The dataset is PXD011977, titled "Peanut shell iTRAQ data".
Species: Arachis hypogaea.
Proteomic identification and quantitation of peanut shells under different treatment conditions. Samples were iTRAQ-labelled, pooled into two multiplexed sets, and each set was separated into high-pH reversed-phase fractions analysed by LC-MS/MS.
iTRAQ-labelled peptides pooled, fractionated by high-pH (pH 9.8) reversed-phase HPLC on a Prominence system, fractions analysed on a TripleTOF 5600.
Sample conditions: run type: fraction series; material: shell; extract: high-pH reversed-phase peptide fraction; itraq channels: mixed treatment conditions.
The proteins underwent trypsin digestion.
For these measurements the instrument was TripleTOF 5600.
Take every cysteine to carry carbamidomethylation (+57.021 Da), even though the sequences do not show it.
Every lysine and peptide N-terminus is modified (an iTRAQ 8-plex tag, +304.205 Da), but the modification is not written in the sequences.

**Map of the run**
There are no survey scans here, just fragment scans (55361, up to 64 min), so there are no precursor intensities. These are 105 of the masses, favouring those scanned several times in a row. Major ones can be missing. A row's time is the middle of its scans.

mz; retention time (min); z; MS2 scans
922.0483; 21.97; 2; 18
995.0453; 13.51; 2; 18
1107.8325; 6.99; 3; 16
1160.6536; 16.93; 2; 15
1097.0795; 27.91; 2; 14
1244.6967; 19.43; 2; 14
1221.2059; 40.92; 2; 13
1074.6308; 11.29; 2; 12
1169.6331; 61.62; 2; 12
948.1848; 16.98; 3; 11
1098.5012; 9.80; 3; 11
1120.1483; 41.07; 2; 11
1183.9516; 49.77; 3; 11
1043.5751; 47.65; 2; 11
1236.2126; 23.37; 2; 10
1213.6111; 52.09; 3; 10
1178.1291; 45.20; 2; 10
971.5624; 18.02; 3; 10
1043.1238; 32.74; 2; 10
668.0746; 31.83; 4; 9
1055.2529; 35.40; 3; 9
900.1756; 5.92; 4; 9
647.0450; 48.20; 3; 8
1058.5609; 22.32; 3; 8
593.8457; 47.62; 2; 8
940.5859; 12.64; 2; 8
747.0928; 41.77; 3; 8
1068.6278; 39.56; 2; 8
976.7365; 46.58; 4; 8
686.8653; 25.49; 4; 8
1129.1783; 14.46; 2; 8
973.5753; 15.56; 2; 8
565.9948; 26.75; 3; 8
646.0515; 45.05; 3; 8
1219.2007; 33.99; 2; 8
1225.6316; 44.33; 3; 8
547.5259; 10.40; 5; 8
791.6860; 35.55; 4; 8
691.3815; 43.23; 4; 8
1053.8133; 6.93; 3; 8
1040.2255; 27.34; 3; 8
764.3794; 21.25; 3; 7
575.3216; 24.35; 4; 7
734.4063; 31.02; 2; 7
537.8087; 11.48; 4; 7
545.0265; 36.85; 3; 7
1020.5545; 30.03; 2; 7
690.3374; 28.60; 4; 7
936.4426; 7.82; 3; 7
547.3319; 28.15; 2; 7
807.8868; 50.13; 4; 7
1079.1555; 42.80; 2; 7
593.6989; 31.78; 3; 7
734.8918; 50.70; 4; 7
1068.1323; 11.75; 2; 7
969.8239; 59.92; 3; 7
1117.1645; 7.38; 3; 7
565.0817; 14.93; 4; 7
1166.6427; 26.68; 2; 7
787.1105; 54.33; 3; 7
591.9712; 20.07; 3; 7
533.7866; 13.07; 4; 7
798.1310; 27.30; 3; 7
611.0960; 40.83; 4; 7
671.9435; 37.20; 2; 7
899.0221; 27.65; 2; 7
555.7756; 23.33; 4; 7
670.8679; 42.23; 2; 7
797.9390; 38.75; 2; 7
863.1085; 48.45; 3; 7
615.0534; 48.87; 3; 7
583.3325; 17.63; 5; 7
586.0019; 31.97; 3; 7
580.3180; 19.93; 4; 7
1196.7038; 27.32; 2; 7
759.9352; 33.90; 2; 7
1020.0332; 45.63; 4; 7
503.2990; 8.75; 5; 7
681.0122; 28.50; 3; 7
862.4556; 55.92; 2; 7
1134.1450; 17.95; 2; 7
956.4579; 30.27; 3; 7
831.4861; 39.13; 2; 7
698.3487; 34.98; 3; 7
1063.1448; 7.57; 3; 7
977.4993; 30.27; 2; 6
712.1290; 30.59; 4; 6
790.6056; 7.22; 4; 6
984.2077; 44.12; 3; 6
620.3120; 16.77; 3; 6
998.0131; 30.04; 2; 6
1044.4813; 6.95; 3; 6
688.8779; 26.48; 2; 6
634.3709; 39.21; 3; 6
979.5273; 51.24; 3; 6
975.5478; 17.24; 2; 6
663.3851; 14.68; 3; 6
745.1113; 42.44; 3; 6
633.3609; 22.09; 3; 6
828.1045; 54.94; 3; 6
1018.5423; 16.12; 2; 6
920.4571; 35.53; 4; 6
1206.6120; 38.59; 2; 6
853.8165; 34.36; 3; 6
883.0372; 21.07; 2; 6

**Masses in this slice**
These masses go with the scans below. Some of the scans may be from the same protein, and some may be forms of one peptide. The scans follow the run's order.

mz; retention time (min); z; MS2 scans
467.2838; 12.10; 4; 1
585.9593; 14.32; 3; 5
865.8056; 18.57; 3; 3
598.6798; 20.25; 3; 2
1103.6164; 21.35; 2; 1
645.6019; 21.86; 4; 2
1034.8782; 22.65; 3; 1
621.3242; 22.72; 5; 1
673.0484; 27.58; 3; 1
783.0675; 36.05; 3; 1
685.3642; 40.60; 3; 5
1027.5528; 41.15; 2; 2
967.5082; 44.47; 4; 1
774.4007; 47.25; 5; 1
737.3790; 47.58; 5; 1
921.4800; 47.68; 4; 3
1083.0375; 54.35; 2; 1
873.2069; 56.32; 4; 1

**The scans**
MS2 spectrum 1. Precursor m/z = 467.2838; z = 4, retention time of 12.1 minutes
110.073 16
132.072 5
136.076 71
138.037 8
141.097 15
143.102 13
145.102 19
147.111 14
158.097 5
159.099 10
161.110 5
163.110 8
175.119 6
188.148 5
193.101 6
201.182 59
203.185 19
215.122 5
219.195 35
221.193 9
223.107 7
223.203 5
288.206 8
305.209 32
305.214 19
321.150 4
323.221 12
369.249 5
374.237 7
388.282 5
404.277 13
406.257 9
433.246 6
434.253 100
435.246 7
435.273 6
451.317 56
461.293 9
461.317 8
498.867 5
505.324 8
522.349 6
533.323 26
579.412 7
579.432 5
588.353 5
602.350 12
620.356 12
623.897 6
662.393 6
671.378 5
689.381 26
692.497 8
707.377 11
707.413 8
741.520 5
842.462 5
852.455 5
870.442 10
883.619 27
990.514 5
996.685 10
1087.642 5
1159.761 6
Proposed sequence: EVSSYLKK (prob. 99%)
Protein: Elongation factor 1-alpha (Ahy_A09g041498, A0A445BD10)
Matched peaks:
* 136.076 = imm(Y)
* 305.209 = intact tag
* 406.257 = a1+
* 434.253 = b1+
* 451.317 = y1+
* 505.324 = a2+
* 533.323 = b2+
* 602.350 = b3-H2O+
* 620.356 = b3+
* 623.897 = y5++
* 689.381 = b4-H2O+
* 707.377 = b4+
* 852.455 = b5-H2O+
* 870.442 = b5+
* 883.619 = y2+
* 996.685 = y3+
* 1159.761 = y4+

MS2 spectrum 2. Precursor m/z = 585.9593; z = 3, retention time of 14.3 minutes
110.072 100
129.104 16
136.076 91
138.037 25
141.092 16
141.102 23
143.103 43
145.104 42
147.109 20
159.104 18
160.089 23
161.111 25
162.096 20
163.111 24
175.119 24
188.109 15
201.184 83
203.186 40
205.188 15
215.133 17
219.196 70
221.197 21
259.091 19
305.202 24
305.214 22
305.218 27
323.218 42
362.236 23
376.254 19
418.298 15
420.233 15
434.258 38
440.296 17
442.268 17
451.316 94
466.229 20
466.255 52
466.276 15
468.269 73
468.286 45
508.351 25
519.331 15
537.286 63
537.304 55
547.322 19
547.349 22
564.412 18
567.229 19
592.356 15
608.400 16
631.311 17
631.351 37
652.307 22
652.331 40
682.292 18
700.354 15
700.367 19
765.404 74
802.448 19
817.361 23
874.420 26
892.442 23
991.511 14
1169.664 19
Proposed sequence: YYCTVIDAPGHR (prob. 99%)
Protein: Elongation factor 1-alpha (Ahy_A09g041498, A0A445BD10)
Matched peaks:
* 110.072 = imm(H)
* 136.076 = imm(Y)
* 175.119 = y1+
* 305.214 = intact tag
* 466.255 = y4+
* 468.269 = b1+
* 537.286 = y5+
* 631.351 = b2+
* 652.307 = y6+
* 765.404 = y7+
* 874.420 = b4-H2O+

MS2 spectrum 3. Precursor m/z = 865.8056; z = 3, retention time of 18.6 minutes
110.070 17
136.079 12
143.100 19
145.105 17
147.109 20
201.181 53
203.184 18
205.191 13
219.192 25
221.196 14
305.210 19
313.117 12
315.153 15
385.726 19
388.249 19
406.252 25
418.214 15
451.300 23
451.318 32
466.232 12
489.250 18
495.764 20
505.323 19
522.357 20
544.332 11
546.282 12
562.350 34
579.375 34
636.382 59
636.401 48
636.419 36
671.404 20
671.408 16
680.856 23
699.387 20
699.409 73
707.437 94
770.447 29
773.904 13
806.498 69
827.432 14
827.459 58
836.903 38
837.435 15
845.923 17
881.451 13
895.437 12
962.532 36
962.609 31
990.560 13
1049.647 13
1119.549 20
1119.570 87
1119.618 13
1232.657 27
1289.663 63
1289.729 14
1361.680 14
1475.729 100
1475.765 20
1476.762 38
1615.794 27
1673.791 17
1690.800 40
Proposed sequence: TVGHAGYELGADASGVVAGGAK (prob. 99%)
Protein: Uncharacterized protein (DS421_19g665770, A0A6B9VBK0)
Matched peaks:
* 110.070 = imm(H)
* 305.210 = intact tag
* 385.726 = b5++
* 406.252 = b1+
* 451.318 = y1+
* 495.764 = b7++
* 505.323 = b2+
* 522.357 = y2+
* 544.332 = b3-H2O+
* 562.350 = b3+
* 579.375 = y3+
* 636.401 = y4+
* 671.408 = a4+
* 680.856 = b11++
* 699.409 = b4+
* 707.437 = y5+
* 770.447 = b5+
* 773.904 = b13++
* 806.498 = y6+
* 827.459 = b6+
* 836.903 = b15-H2O++
* 845.923 = b15++
* 895.437 = b16++
* 962.609 = y8+
* 1119.570 = b8+
* 1232.657 = b9+
* 1289.663 = b10+
* 1475.729 = b12+
* 1615.794 = b14-H2O+

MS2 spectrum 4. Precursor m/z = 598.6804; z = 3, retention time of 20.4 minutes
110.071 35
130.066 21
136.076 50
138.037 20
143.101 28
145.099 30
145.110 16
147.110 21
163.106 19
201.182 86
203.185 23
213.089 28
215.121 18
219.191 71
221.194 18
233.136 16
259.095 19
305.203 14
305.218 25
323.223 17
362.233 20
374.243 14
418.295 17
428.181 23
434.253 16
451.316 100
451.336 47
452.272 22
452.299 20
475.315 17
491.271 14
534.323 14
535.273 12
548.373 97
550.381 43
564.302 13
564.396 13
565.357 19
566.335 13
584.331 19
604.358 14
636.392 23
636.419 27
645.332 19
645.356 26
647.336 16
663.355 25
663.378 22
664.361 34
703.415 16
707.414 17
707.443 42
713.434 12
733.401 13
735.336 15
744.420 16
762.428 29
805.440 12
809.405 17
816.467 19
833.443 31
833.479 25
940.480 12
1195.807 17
Proposed sequence: EGATVAFTYVK (prob. 99%)
Protein: Glucose and ribitol dehydrogenase (Ahy_A06g027410, A0A445CNJ4)
Matched peaks:
* 136.076 = imm(Y)
* 434.253 = b1+
* 451.316 = y1+
* 491.271 = b2+
* 534.323 = a3+
* 550.381 = y2+
* 566.335 = y7++
* 645.356 = b4-H2O+
* 663.355 = b4+
* 713.434 = y3+
* 744.420 = b5-H2O+
* 762.428 = b5+

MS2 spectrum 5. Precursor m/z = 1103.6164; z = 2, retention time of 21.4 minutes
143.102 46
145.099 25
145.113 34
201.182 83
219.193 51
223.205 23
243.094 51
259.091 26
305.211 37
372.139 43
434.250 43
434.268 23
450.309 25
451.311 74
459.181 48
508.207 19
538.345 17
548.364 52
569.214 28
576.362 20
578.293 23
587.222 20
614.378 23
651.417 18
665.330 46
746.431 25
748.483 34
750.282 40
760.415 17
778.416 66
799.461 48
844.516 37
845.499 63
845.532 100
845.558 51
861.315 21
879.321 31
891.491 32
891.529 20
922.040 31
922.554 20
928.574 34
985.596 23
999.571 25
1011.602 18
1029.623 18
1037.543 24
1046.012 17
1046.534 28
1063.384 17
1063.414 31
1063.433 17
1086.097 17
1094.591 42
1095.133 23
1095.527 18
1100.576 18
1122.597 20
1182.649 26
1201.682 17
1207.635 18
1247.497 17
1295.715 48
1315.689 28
Proposed sequence: EGSSIINTTSINAYK (prob. 99%)
Protein: Glucose and ribitol dehydrogenase (Ahy_A06g027410, A0A445CNJ4)
Matched peaks:
* 305.211 = intact tag
* 434.250 = b1+
* 451.311 = y1+
* 578.293 = b3+
* 614.378 = y2+
* 665.330 = b4+
* 760.415 = b5-H2O+
* 778.416 = b5+
* 799.461 = y4+
* 891.491 = b6+
* 999.571 = y6+
* 1094.591 = precursor-H2O++
* 1201.682 = y8+
* 1207.635 = b9+
* 1315.689 = y9+

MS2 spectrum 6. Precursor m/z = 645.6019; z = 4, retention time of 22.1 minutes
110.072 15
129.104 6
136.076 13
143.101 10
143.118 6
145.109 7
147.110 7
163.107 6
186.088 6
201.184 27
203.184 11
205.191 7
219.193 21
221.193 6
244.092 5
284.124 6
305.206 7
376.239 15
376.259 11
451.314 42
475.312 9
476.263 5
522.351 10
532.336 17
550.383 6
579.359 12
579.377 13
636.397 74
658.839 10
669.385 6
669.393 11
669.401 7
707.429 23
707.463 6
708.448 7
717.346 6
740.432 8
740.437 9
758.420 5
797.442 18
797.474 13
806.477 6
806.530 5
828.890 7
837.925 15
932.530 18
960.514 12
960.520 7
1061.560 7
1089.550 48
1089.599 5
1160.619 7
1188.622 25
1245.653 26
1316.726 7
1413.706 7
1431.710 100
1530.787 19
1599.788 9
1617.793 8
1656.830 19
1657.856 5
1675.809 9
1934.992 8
Proposed sequence: AVGHAGYEVGADVSGVVAGGAK (prob. 99%)
Protein: Uncharacterized protein (DS421_19g665770, A0A6B9VBK0)
Matched peaks:
* 110.072 = imm(H)
* 136.076 = imm(Y)
* 186.088 = int(AGG)
* 244.092 = int(GAD)
* 451.314 = y1+
* 475.312 = b2+
* 522.351 = y2+
* 532.336 = b3+
* 579.377 = y3+
* 636.397 = y4+
* 658.839 = b11++
* 669.401 = b4+
* 707.429 = y5+
* 740.437 = b5+
* 797.442 = b6+
* 837.925 = b15++
* 960.520 = b7+
* 1061.560 = a8+
* 1089.550 = b8+
* 1188.622 = b9+
* 1245.653 = b10+
* 1316.726 = y12-H2O+
* 1413.706 = b12-H2O+
* 1431.710 = b12+
* 1530.787 = b13+
* 1599.788 = b14-H2O+
* 1617.793 = b14+
* 1656.830 = b15-H2O+

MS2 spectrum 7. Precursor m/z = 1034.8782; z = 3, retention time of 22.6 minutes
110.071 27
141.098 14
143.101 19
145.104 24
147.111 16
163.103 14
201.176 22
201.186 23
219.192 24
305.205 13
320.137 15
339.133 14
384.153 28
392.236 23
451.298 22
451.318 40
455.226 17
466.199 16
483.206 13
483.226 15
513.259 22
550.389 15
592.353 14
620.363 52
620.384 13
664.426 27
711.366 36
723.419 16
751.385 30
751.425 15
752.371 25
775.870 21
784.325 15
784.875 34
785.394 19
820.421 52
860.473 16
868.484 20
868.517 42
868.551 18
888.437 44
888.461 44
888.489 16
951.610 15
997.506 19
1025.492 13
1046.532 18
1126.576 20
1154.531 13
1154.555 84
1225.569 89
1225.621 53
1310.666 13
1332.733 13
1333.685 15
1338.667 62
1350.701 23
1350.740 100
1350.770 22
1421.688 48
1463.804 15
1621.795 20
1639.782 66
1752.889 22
Proposed sequence: SVEMHHEALTEALPGDNVGFNVK (prob. 99%)
Protein: Elongation factor 1-alpha (Ahy_A09g041498, A0A445BD10)
Matched peaks:
* 110.071 = imm(H)
* 384.153 = int(PGDN)
* 451.318 = y1+
* 513.259 = b6++
* 550.389 = y2+
* 592.353 = a3+
* 620.363 = b3+
* 664.426 = y3+
* 711.366 = b10-H2O++
* 723.419 = y11-H2O++
* 751.385 = b4+
* 775.870 = b11-H2O++
* 784.875 = b11++
* 820.421 = b12++
* 868.517 = y5+
* 888.461 = b5+
* 1154.555 = b7+
* 1332.733 = y10-H2O+
* 1333.685 = y10-NH3+
* 1338.667 = b9+
* 1350.740 = y10+
* 1421.688 = b10-H2O+
* 1463.804 = y11+
* 1621.795 = b12-H2O+
* 1639.782 = b12+
* 1752.889 = b13+

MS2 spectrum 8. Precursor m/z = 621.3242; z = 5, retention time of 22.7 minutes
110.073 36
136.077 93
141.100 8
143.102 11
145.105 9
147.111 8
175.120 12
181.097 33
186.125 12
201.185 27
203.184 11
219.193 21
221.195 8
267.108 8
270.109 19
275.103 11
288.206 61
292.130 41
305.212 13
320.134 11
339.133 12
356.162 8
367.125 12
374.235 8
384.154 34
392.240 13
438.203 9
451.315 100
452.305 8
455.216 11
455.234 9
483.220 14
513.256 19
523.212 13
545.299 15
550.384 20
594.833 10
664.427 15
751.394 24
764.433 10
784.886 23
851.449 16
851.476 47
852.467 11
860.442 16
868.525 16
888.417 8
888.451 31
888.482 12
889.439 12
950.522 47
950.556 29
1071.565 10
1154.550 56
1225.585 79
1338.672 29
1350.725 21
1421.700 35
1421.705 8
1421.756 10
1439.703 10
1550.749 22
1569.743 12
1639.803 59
The same neutral mass as scan 7, in a different charge state and at about the same time. Shared peaks include that scan's b9+, b11++, b12+, y1+, y2+, y3+, y5+ and y10+.
Proposed sequence: SVEMHHEALTEALPGDNVGFNVK (prob. 99%)
Protein: Elongation factor 1-alpha (Ahy_A09g041498, A0A445BD10)
Matched peaks:
* 110.073 = imm(H)
* 267.108 = int(HE)
* 270.109 = int(PGD)
* 305.212 = intact tag
* 392.240 = b1+
* 451.315 = y1+
* 483.220 = int(PGDNV)
* 513.256 = b6++
* 550.384 = y2+
* 664.427 = y3+
* 751.394 = b4+
* 784.886 = b11++
* 851.476 = y5-NH3+
* 868.525 = y5+
* 888.451 = b5+
* 950.556 = y6-NH3+
* 1154.550 = b7+
* 1225.585 = b8+
* 1338.672 = b9+
* 1350.725 = y10+
* 1421.705 = b10-H2O+
* 1439.703 = b10+
* 1550.749 = b11-H2O+
* 1639.803 = b12+

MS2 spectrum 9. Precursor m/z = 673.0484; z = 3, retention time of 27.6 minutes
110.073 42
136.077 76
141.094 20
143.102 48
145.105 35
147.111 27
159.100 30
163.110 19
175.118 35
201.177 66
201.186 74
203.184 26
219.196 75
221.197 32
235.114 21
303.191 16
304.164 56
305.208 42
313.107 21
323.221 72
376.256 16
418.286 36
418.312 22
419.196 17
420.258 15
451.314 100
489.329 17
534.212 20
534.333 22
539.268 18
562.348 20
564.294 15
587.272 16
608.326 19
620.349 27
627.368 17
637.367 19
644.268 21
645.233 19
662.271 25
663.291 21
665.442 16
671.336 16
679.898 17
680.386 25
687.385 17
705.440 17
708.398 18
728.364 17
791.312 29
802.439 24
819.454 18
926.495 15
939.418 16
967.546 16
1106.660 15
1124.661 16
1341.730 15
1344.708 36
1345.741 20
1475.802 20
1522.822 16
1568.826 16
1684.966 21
Proposed sequence: no peptide assigned

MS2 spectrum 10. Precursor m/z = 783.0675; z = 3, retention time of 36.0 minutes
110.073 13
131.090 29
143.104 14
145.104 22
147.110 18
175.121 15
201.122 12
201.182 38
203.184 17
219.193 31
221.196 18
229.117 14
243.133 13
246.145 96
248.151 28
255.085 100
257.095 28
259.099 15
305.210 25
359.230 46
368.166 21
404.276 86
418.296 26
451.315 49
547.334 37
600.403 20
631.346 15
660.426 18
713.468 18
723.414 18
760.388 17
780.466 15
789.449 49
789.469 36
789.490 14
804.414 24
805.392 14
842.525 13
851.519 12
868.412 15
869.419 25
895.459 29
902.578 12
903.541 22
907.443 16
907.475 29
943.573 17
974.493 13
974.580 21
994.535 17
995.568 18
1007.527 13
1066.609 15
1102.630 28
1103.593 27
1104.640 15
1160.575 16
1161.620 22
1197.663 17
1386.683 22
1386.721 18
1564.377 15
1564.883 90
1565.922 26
Proposed sequence: unknown

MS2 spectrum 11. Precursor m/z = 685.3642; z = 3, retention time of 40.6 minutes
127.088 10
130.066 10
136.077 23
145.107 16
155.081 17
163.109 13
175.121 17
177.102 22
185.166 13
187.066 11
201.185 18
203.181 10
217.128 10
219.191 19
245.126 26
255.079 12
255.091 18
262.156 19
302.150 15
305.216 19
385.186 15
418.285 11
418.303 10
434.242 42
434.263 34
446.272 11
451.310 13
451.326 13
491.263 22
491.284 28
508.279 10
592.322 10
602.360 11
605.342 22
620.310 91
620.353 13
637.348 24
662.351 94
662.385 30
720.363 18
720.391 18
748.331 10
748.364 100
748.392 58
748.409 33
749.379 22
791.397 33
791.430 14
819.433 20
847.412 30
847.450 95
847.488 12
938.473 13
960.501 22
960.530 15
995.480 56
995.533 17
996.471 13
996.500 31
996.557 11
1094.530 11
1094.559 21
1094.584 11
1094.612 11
Proposed sequence: EGEQVLVGFEGPFVSR (prob. 99%)
Protein: DNA replication licensing factor MCM3 (Ahy_A03g010419, A0A445DM54)
Matched peaks:
* 127.088 = int(GP-CO)
* 155.081 = int(GP)
* 175.121 = y1+
* 245.126 = y2-NH3+
* 302.150 = int(GPF)
* 434.263 = b1+
* 491.263 = y4-NH3+
* 491.284 = b2+
* 508.279 = y4+
* 592.322 = a3+
* 605.342 = y5+
* 620.310 = b3+
* 662.351 = y6+
* 748.364 = b4+
* 791.397 = y7+
* 847.450 = b5+
* 938.473 = y8+
* 960.530 = b6+
* 995.480 = y9+
* 1094.559 = y10+

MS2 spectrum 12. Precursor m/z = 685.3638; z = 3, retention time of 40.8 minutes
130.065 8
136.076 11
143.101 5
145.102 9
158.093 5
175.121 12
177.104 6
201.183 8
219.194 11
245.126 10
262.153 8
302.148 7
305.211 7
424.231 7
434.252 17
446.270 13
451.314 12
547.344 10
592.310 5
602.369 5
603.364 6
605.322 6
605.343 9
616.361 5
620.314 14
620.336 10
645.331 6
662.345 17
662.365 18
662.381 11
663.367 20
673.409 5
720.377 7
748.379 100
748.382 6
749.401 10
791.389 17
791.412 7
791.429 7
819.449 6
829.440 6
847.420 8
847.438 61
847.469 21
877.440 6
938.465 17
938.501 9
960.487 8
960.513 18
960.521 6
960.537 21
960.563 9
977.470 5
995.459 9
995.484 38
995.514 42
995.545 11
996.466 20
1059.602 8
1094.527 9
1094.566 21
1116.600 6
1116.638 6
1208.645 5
Same precursor as scan 11 and at about the same time. Shared peaks include scan 11's b6+, y1+, y5+, y6+, y7+, y8+, y9+ and y10+.
Proposed sequence: EGEQVLVGFEGPFVSR (prob. 99%)
Protein: DNA replication licensing factor MCM3 (Ahy_A03g010419, A0A445DM54)
Matched peaks:
* 158.093 = y1-NH3+
* 175.121 = y1+
* 245.126 = y2-NH3+
* 262.153 = y2+
* 302.148 = int(GPF)
* 305.211 = intact tag
* 434.252 = b1+
* 605.343 = y5+
* 620.314 = b3+
* 645.331 = y6-NH3+
* 662.365 = y6+
* 748.379 = b4+
* 791.412 = y7+
* 819.449 = a5+
* 829.440 = b5-H2O+
* 847.438 = b5+
* 938.465 = y8+
* 960.537 = b6+
* 977.470 = y9-H2O+
* 995.484 = y9+
* 1059.602 = b7+
* 1094.566 = y10+
* 1116.638 = b8+

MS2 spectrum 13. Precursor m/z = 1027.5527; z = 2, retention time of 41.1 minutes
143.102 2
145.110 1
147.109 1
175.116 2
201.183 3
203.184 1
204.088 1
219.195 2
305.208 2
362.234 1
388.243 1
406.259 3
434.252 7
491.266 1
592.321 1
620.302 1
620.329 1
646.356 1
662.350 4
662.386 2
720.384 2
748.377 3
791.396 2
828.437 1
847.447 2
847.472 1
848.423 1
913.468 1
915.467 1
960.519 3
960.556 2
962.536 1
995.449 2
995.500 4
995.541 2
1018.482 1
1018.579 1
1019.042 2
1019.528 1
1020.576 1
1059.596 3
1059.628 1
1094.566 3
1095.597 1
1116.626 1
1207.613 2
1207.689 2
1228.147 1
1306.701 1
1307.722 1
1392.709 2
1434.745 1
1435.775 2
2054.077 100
The same neutral mass as scan 11, at another charge. Shared peaks include that scan's b4+, b5+, b6+, y1+, y6+, y7+, y9+ and y10+.
Proposed sequence: EGEQVLVGFEGPFVSR (prob. 99%)
Protein: DNA replication licensing factor MCM3 (Ahy_A03g010419, A0A445DM54)
Matched peaks:
* 175.116 = y1+
* 406.259 = a1+
* 434.252 = b1+
* 491.266 = y4-NH3+
* 592.321 = a3+
* 620.329 = b3+
* 662.350 = y6+
* 748.377 = b4+
* 791.396 = y7+
* 847.447 = b5+
* 960.519 = b6+
* 995.500 = y9+
* 1019.042 = precursor-NH3++
* 1059.596 = b7+
* 1094.566 = y10+
* 1116.626 = b8+
* 1306.701 = y12+
* 1392.709 = b10+
* 1434.745 = y13+
* 2054.077 = precursor+

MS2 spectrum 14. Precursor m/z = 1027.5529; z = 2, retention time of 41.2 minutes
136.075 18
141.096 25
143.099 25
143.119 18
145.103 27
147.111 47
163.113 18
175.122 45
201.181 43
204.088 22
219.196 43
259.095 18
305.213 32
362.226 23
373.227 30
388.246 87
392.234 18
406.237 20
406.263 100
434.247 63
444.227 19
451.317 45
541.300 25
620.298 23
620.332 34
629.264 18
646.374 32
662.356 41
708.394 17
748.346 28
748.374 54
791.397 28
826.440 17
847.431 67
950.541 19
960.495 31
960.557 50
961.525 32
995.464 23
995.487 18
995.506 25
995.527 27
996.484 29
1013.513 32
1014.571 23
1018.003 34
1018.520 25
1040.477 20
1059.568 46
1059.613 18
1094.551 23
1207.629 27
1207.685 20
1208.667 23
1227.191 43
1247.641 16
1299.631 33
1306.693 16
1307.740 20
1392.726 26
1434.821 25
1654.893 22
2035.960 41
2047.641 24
The same precursor as scan 13 and at about the same time. Recurring here: that scan's b7+, b10+, y1+, y6+, y7+, y9+, y10+ and y12+.
Proposed sequence: EGEQVLVGFEGPFVSR (prob. 99%)
Protein: DNA replication licensing factor MCM3 (Ahy_A03g010419, A0A445DM54)
Matched peaks:
* 175.122 = y1+
* 406.263 = a1+
* 434.247 = b1+
* 662.356 = y6+
* 748.374 = b4+
* 791.397 = y7+
* 847.431 = b5+
* 995.487 = y9+
* 1018.520 = precursor-H2O++
* 1059.613 = b7+
* 1094.551 = y10+
* 1207.629 = y11+
* 1306.693 = y12+
* 1392.726 = b10+

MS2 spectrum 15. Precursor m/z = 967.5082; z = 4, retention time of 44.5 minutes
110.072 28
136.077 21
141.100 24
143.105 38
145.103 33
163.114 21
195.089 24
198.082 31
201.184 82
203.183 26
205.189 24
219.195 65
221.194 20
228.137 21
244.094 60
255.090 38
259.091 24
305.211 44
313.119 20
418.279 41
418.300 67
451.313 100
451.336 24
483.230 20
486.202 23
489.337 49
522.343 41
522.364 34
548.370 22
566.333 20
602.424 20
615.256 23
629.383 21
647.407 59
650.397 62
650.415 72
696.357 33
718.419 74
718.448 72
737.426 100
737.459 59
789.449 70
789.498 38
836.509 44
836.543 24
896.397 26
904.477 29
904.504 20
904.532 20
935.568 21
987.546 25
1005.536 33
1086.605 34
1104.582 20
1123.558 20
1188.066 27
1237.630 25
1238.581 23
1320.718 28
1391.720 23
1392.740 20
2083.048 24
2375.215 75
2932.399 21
Proposed sequence: LASAAANTVTDAAEAVGHAGYEVGADASGVVSGAAK (prob. 90%)
Protein: Uncharacterized protein (DS421_19g665770, A0A6B9VBK0)
Matched peaks:
* 110.072 = imm(H)
* 136.077 = imm(Y)
* 228.137 = int(AVG)
* 244.094 = int(GAD)
* 305.211 = intact tag
* 418.300 = b1+
* 451.313 = y1+
* 489.337 = b2+
* 522.364 = y2+
* 548.370 = a3+
* 629.383 = b4-H2O+
* 647.407 = b4+
* 650.415 = y4+
* 718.448 = b5+
* 737.459 = y5+
* 836.509 = y6+
* 935.568 = y7+
* 987.546 = b8-NH3+
* 1086.605 = b9-NH3+
* 1123.558 = b21++
* 1237.630 = b23++
* 2083.048 = b20+
* 2375.215 = b22+
* 2932.399 = b29+

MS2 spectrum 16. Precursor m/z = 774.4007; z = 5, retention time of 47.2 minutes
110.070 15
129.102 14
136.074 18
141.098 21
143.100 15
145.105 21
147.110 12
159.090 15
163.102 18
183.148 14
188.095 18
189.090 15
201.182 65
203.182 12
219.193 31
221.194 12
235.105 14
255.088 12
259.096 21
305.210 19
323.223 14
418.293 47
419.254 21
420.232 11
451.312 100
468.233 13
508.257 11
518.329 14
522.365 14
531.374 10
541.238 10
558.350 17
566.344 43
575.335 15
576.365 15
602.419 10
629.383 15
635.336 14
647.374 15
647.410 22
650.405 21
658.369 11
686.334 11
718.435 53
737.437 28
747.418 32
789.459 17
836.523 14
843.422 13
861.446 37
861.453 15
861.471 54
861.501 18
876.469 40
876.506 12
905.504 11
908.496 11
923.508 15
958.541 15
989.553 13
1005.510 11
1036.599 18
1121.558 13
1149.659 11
Proposed sequence: LASAAANTVTDAAEAVGHAGYEVGADASGVVSGAAK via the M+1 peak (prob. 55%); LASAAAN[Deamidated]TVTDAAEAVGHAGYEVGADASGVVSGAAK (prob. 25%); anything else (prob. 20%)
Either deamidation, or the instrument picked a heavier isotope.
Protein: Uncharacterized protein (DS421_19g665770, A0A6B9VBK0), if the peptide is right
Matched peaks (best match):
* 110.070 = imm(H)
* 136.074 = imm(Y)
* 305.210 = intact tag
* 418.293 = b1+
* 451.312 = y1+
* 522.365 = y2+
* 558.350 = b3-H2O+
* 576.365 = b3+
* 629.383 = b4-H2O+
* 647.410 = b4+
* 650.405 = y4+
* 718.435 = b5+
* 737.437 = y5+
* 789.459 = b6+
* 836.523 = y6+

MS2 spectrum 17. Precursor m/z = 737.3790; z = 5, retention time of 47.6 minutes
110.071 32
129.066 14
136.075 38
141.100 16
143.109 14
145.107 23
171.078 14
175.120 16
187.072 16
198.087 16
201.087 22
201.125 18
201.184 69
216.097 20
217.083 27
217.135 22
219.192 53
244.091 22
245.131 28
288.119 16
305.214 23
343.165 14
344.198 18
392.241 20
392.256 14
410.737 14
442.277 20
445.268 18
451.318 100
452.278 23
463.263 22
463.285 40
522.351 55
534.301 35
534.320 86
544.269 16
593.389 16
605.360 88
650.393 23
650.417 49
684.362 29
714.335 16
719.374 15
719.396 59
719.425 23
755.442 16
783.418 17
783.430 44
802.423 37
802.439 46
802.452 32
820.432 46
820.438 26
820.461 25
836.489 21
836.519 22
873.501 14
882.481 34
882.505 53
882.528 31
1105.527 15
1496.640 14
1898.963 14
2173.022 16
Relative to scan 15, the neutral mass is about 184.15 Da lighter. Shared peaks include scan 15's y1+, y4+ and y6+.
Proposed sequence: SAAANTVTDAAEAVGHAGYEVGADASGVVSGAAK (prob. 90%)
Protein: Uncharacterized protein (DS421_19g665770, A0A6B9VBK0)
Matched peaks:
* 110.071 = imm(H)
* 129.066 = int(AG)
* 136.075 = imm(Y)
* 187.072 = int(DA)
* 198.087 = int(NT-H2O)
* 201.087 = int(AE)
* 201.125 = int(TV)
* 216.097 = int(NT)
* 217.083 = int(TD)
* 244.091 = int(GAD)
* 288.119 = int(TDA)
* 305.214 = intact tag
* 392.241 = b1+
* 445.268 = b2-H2O+
* 451.318 = y1+
* 463.285 = b2+
* 522.351 = y2+
* 534.320 = b3+
* 593.389 = y3+
* 605.360 = b4+
* 650.417 = y4+
* 719.396 = b5+
* 719.425 = y5-H2O+
* 802.439 = b6-H2O+
* 820.438 = b6+
* 836.519 = y6+
* 1898.963 = b18+
* 2173.022 = b20-H2O+

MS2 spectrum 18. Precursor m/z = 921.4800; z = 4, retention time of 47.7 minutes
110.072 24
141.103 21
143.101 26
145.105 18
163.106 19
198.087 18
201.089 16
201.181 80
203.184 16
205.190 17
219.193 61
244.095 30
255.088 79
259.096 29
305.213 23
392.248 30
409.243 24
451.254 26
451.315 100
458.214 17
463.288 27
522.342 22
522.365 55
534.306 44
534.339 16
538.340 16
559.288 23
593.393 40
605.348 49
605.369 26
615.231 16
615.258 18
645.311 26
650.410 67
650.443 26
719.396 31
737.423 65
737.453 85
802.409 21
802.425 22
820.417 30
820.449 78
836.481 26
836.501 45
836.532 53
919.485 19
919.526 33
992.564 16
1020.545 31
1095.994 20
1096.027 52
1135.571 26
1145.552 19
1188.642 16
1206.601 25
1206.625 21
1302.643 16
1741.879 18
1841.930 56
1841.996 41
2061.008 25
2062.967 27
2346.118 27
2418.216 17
The same neutral mass as scan 17, in a different charge state and at about the same time. The peaks in common include that scan's b2+, b4+, b5+, b6+, y1+, y3+, y4+ and y6+.
Proposed sequence: SAAANTVTDAAEAVGHAGYEVGADASGVVSGAAK (prob. 99%)
Protein: Uncharacterized protein (DS421_19g665770, A0A6B9VBK0)
Matched peaks:
* 110.072 = imm(H)
* 244.095 = int(GAD)
* 305.213 = intact tag
* 392.248 = b1+
* 451.315 = y1+
* 463.288 = b2+
* 522.365 = y2+
* 593.393 = y3+
* 605.348 = b4+
* 650.410 = y4+
* 719.396 = b5+
* 737.453 = y5+
* 802.425 = b6-H2O+
* 820.449 = b6+
* 836.501 = y6+
* 919.526 = b7+
* 992.564 = a8+
* 1020.545 = b8+
* 1096.027 = b20++
* 1135.571 = b9+
* 1145.552 = b21++
* 1206.625 = b10+
* 1302.643 = b25++
* 1841.930 = b17+
* 2418.216 = b23+

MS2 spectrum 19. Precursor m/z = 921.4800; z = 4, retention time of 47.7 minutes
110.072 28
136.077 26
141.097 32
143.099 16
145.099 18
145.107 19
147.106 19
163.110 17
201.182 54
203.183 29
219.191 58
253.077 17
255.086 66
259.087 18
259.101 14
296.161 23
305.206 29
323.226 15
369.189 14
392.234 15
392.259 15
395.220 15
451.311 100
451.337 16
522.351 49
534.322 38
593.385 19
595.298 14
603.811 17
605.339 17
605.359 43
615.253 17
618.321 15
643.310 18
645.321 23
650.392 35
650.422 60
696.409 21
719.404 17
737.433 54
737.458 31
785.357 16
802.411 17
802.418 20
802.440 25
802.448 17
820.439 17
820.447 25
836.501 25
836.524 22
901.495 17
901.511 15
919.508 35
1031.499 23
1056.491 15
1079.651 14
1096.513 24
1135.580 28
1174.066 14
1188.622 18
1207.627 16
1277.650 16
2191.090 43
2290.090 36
Same precursor as scan 18 and at about the same time. Recurring here: scan 18's b5+, b6+, b7+, b9+, y1+, y3+, y4+ and y5+.
Proposed sequence: SAAANTVTDAAEAVGHAGYEVGADASGVVSGAAK (prob. 99%)
Protein: Uncharacterized protein (DS421_19g665770, A0A6B9VBK0)
Matched peaks:
* 110.072 = imm(H)
* 136.077 = imm(Y)
* 451.311 = y1+
* 522.351 = y2+
* 534.322 = b3+
* 593.385 = y3+
* 605.359 = b4+
* 650.422 = y4+
* 719.404 = b5+
* 737.458 = y5+
* 802.440 = b6-H2O+
* 820.447 = b6+
* 836.524 = y6+
* 901.511 = b7-H2O+
* 919.508 = b7+
* 1031.499 = b19++
* 1079.651 = y9+
* 1135.580 = b9+
* 1174.066 = b22++
* 1188.622 = b10-H2O+
* 1277.650 = b11+
* 2191.090 = b20+
* 2290.090 = b21+

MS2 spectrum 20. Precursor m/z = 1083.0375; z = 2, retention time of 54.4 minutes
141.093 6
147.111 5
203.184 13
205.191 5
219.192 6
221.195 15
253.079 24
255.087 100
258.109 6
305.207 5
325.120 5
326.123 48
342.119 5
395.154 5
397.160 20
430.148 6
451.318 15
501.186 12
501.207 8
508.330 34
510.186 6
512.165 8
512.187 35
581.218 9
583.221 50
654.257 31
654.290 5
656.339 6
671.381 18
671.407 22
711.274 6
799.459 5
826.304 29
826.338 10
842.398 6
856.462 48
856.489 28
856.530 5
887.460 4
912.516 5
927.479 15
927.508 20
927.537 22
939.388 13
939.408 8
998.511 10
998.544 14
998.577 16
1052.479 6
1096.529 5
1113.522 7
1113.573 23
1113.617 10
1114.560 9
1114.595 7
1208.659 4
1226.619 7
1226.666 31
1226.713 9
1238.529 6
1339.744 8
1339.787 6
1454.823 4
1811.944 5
Proposed sequence: unidentified

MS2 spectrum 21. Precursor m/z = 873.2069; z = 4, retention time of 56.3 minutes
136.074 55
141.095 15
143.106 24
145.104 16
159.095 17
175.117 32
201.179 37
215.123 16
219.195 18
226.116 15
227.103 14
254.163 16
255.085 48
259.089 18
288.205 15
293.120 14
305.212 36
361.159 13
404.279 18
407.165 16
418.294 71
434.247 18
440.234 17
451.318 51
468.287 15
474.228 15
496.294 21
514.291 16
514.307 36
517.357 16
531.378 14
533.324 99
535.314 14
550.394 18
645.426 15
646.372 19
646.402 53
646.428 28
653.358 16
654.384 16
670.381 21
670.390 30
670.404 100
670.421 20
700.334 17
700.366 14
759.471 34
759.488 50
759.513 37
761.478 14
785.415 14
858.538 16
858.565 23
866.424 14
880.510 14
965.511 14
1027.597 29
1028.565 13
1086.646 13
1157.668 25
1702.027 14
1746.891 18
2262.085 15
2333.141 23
Proposed sequence: IDILVNNAAEQYENITIEEIDDPRLER (prob. 90%)
Protein: Glucose and ribitol dehydrogenase (Ahy_A06g027410, A0A445CNJ4)
Matched peaks:
* 136.074 = imm(Y)
* 175.117 = y1+
* 305.212 = intact tag
* 418.294 = b1+
* 533.324 = b2+
* 646.402 = b3+
* 670.404 = y5+
* 759.488 = b4+
* 785.415 = y6+
* 858.565 = b5+
* 1086.646 = b7+
* 1157.668 = b8+
* 2262.085 = y18+
* 2333.141 = y19+

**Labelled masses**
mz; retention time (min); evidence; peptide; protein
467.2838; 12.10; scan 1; EVSSYLKK; Elongation factor 1-alpha (A0A445BD10)
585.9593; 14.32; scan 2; YYCTVIDAPGHR; Elongation factor 1-alpha (A0A445BD10)
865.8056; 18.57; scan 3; TVGHAGYELGADASGVVAGGAK; Uncharacterized protein (A0A6B9VBK0)
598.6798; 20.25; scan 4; EGATVAFTYVK; Glucose and ribitol dehydrogenase (A0A445CNJ4)
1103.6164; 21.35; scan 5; EGSSIINTTSINAYK; Glucose and ribitol dehydrogenase (A0A445CNJ4)
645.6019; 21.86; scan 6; AVGHAGYEVGADVSGVVAGGAK; Uncharacterized protein (A0A6B9VBK0)
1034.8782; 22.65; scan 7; SVEMHHEALTEALPGDNVGFNVK; Elongation factor 1-alpha (A0A445BD10)
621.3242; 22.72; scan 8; SVEMHHEALTEALPGDNVGFNVK; Elongation factor 1-alpha (A0A445BD10)
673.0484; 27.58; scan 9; unknown; -
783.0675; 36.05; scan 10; unknown; -
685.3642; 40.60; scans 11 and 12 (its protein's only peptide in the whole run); EGEQVLVGFEGPFVSR; DNA replication licensing factor MCM3 (A0A445DM54) (rests on one peptide)
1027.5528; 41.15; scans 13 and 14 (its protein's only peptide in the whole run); EGEQVLVGFEGPFVSR; DNA replication licensing factor MCM3 (A0A445DM54) (rests on one peptide)
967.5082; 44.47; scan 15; LASAAANTVTDAAEAVGHAGYEVGADASGVVSGAAK; Uncharacterized protein (A0A6B9VBK0)
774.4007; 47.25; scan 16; LASAAANTVTDAAEAVGHAGYEVGADASGVVSGAAK via the M+1 peak (uncertain); Uncharacterized protein (A0A6B9VBK0), if the peptide is right
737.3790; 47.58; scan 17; SAAANTVTDAAEAVGHAGYEVGADASGVVSGAAK; Uncharacterized protein (A0A6B9VBK0)
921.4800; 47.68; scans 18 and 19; SAAANTVTDAAEAVGHAGYEVGADASGVVSGAAK; Uncharacterized protein (A0A6B9VBK0)
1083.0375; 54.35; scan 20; unknown; -
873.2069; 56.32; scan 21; IDILVNNAAEQYENITIEEIDDPRLER; Glucose and ribitol dehydrogenase (A0A445CNJ4)

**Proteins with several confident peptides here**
- Scans 1, 2, 7 and 8: 3 peptides of Elongation factor 1-alpha (Ahy_A09g041498, A0A445BD10). These scans cover residues 94-105, 182-189 and 288-310 of its 456 residues.
- Scans 3, 6, 15, 17, 18 and 19: 4 peptides of Uncharacterized protein (DS421_19g665770, A0A6B9VBK0). These scans cover residues 8-65 and 110-131 of its 155 residues. Scan 16 may belong here too.
- Scans 4, 5 and 21: 3 peptides of Glucose and ribitol dehydrogenase (Ahy_A06g027410, A0A445CNJ4). These scans cover residues 58-68, 120-146 and 168-182 of its 286 residues.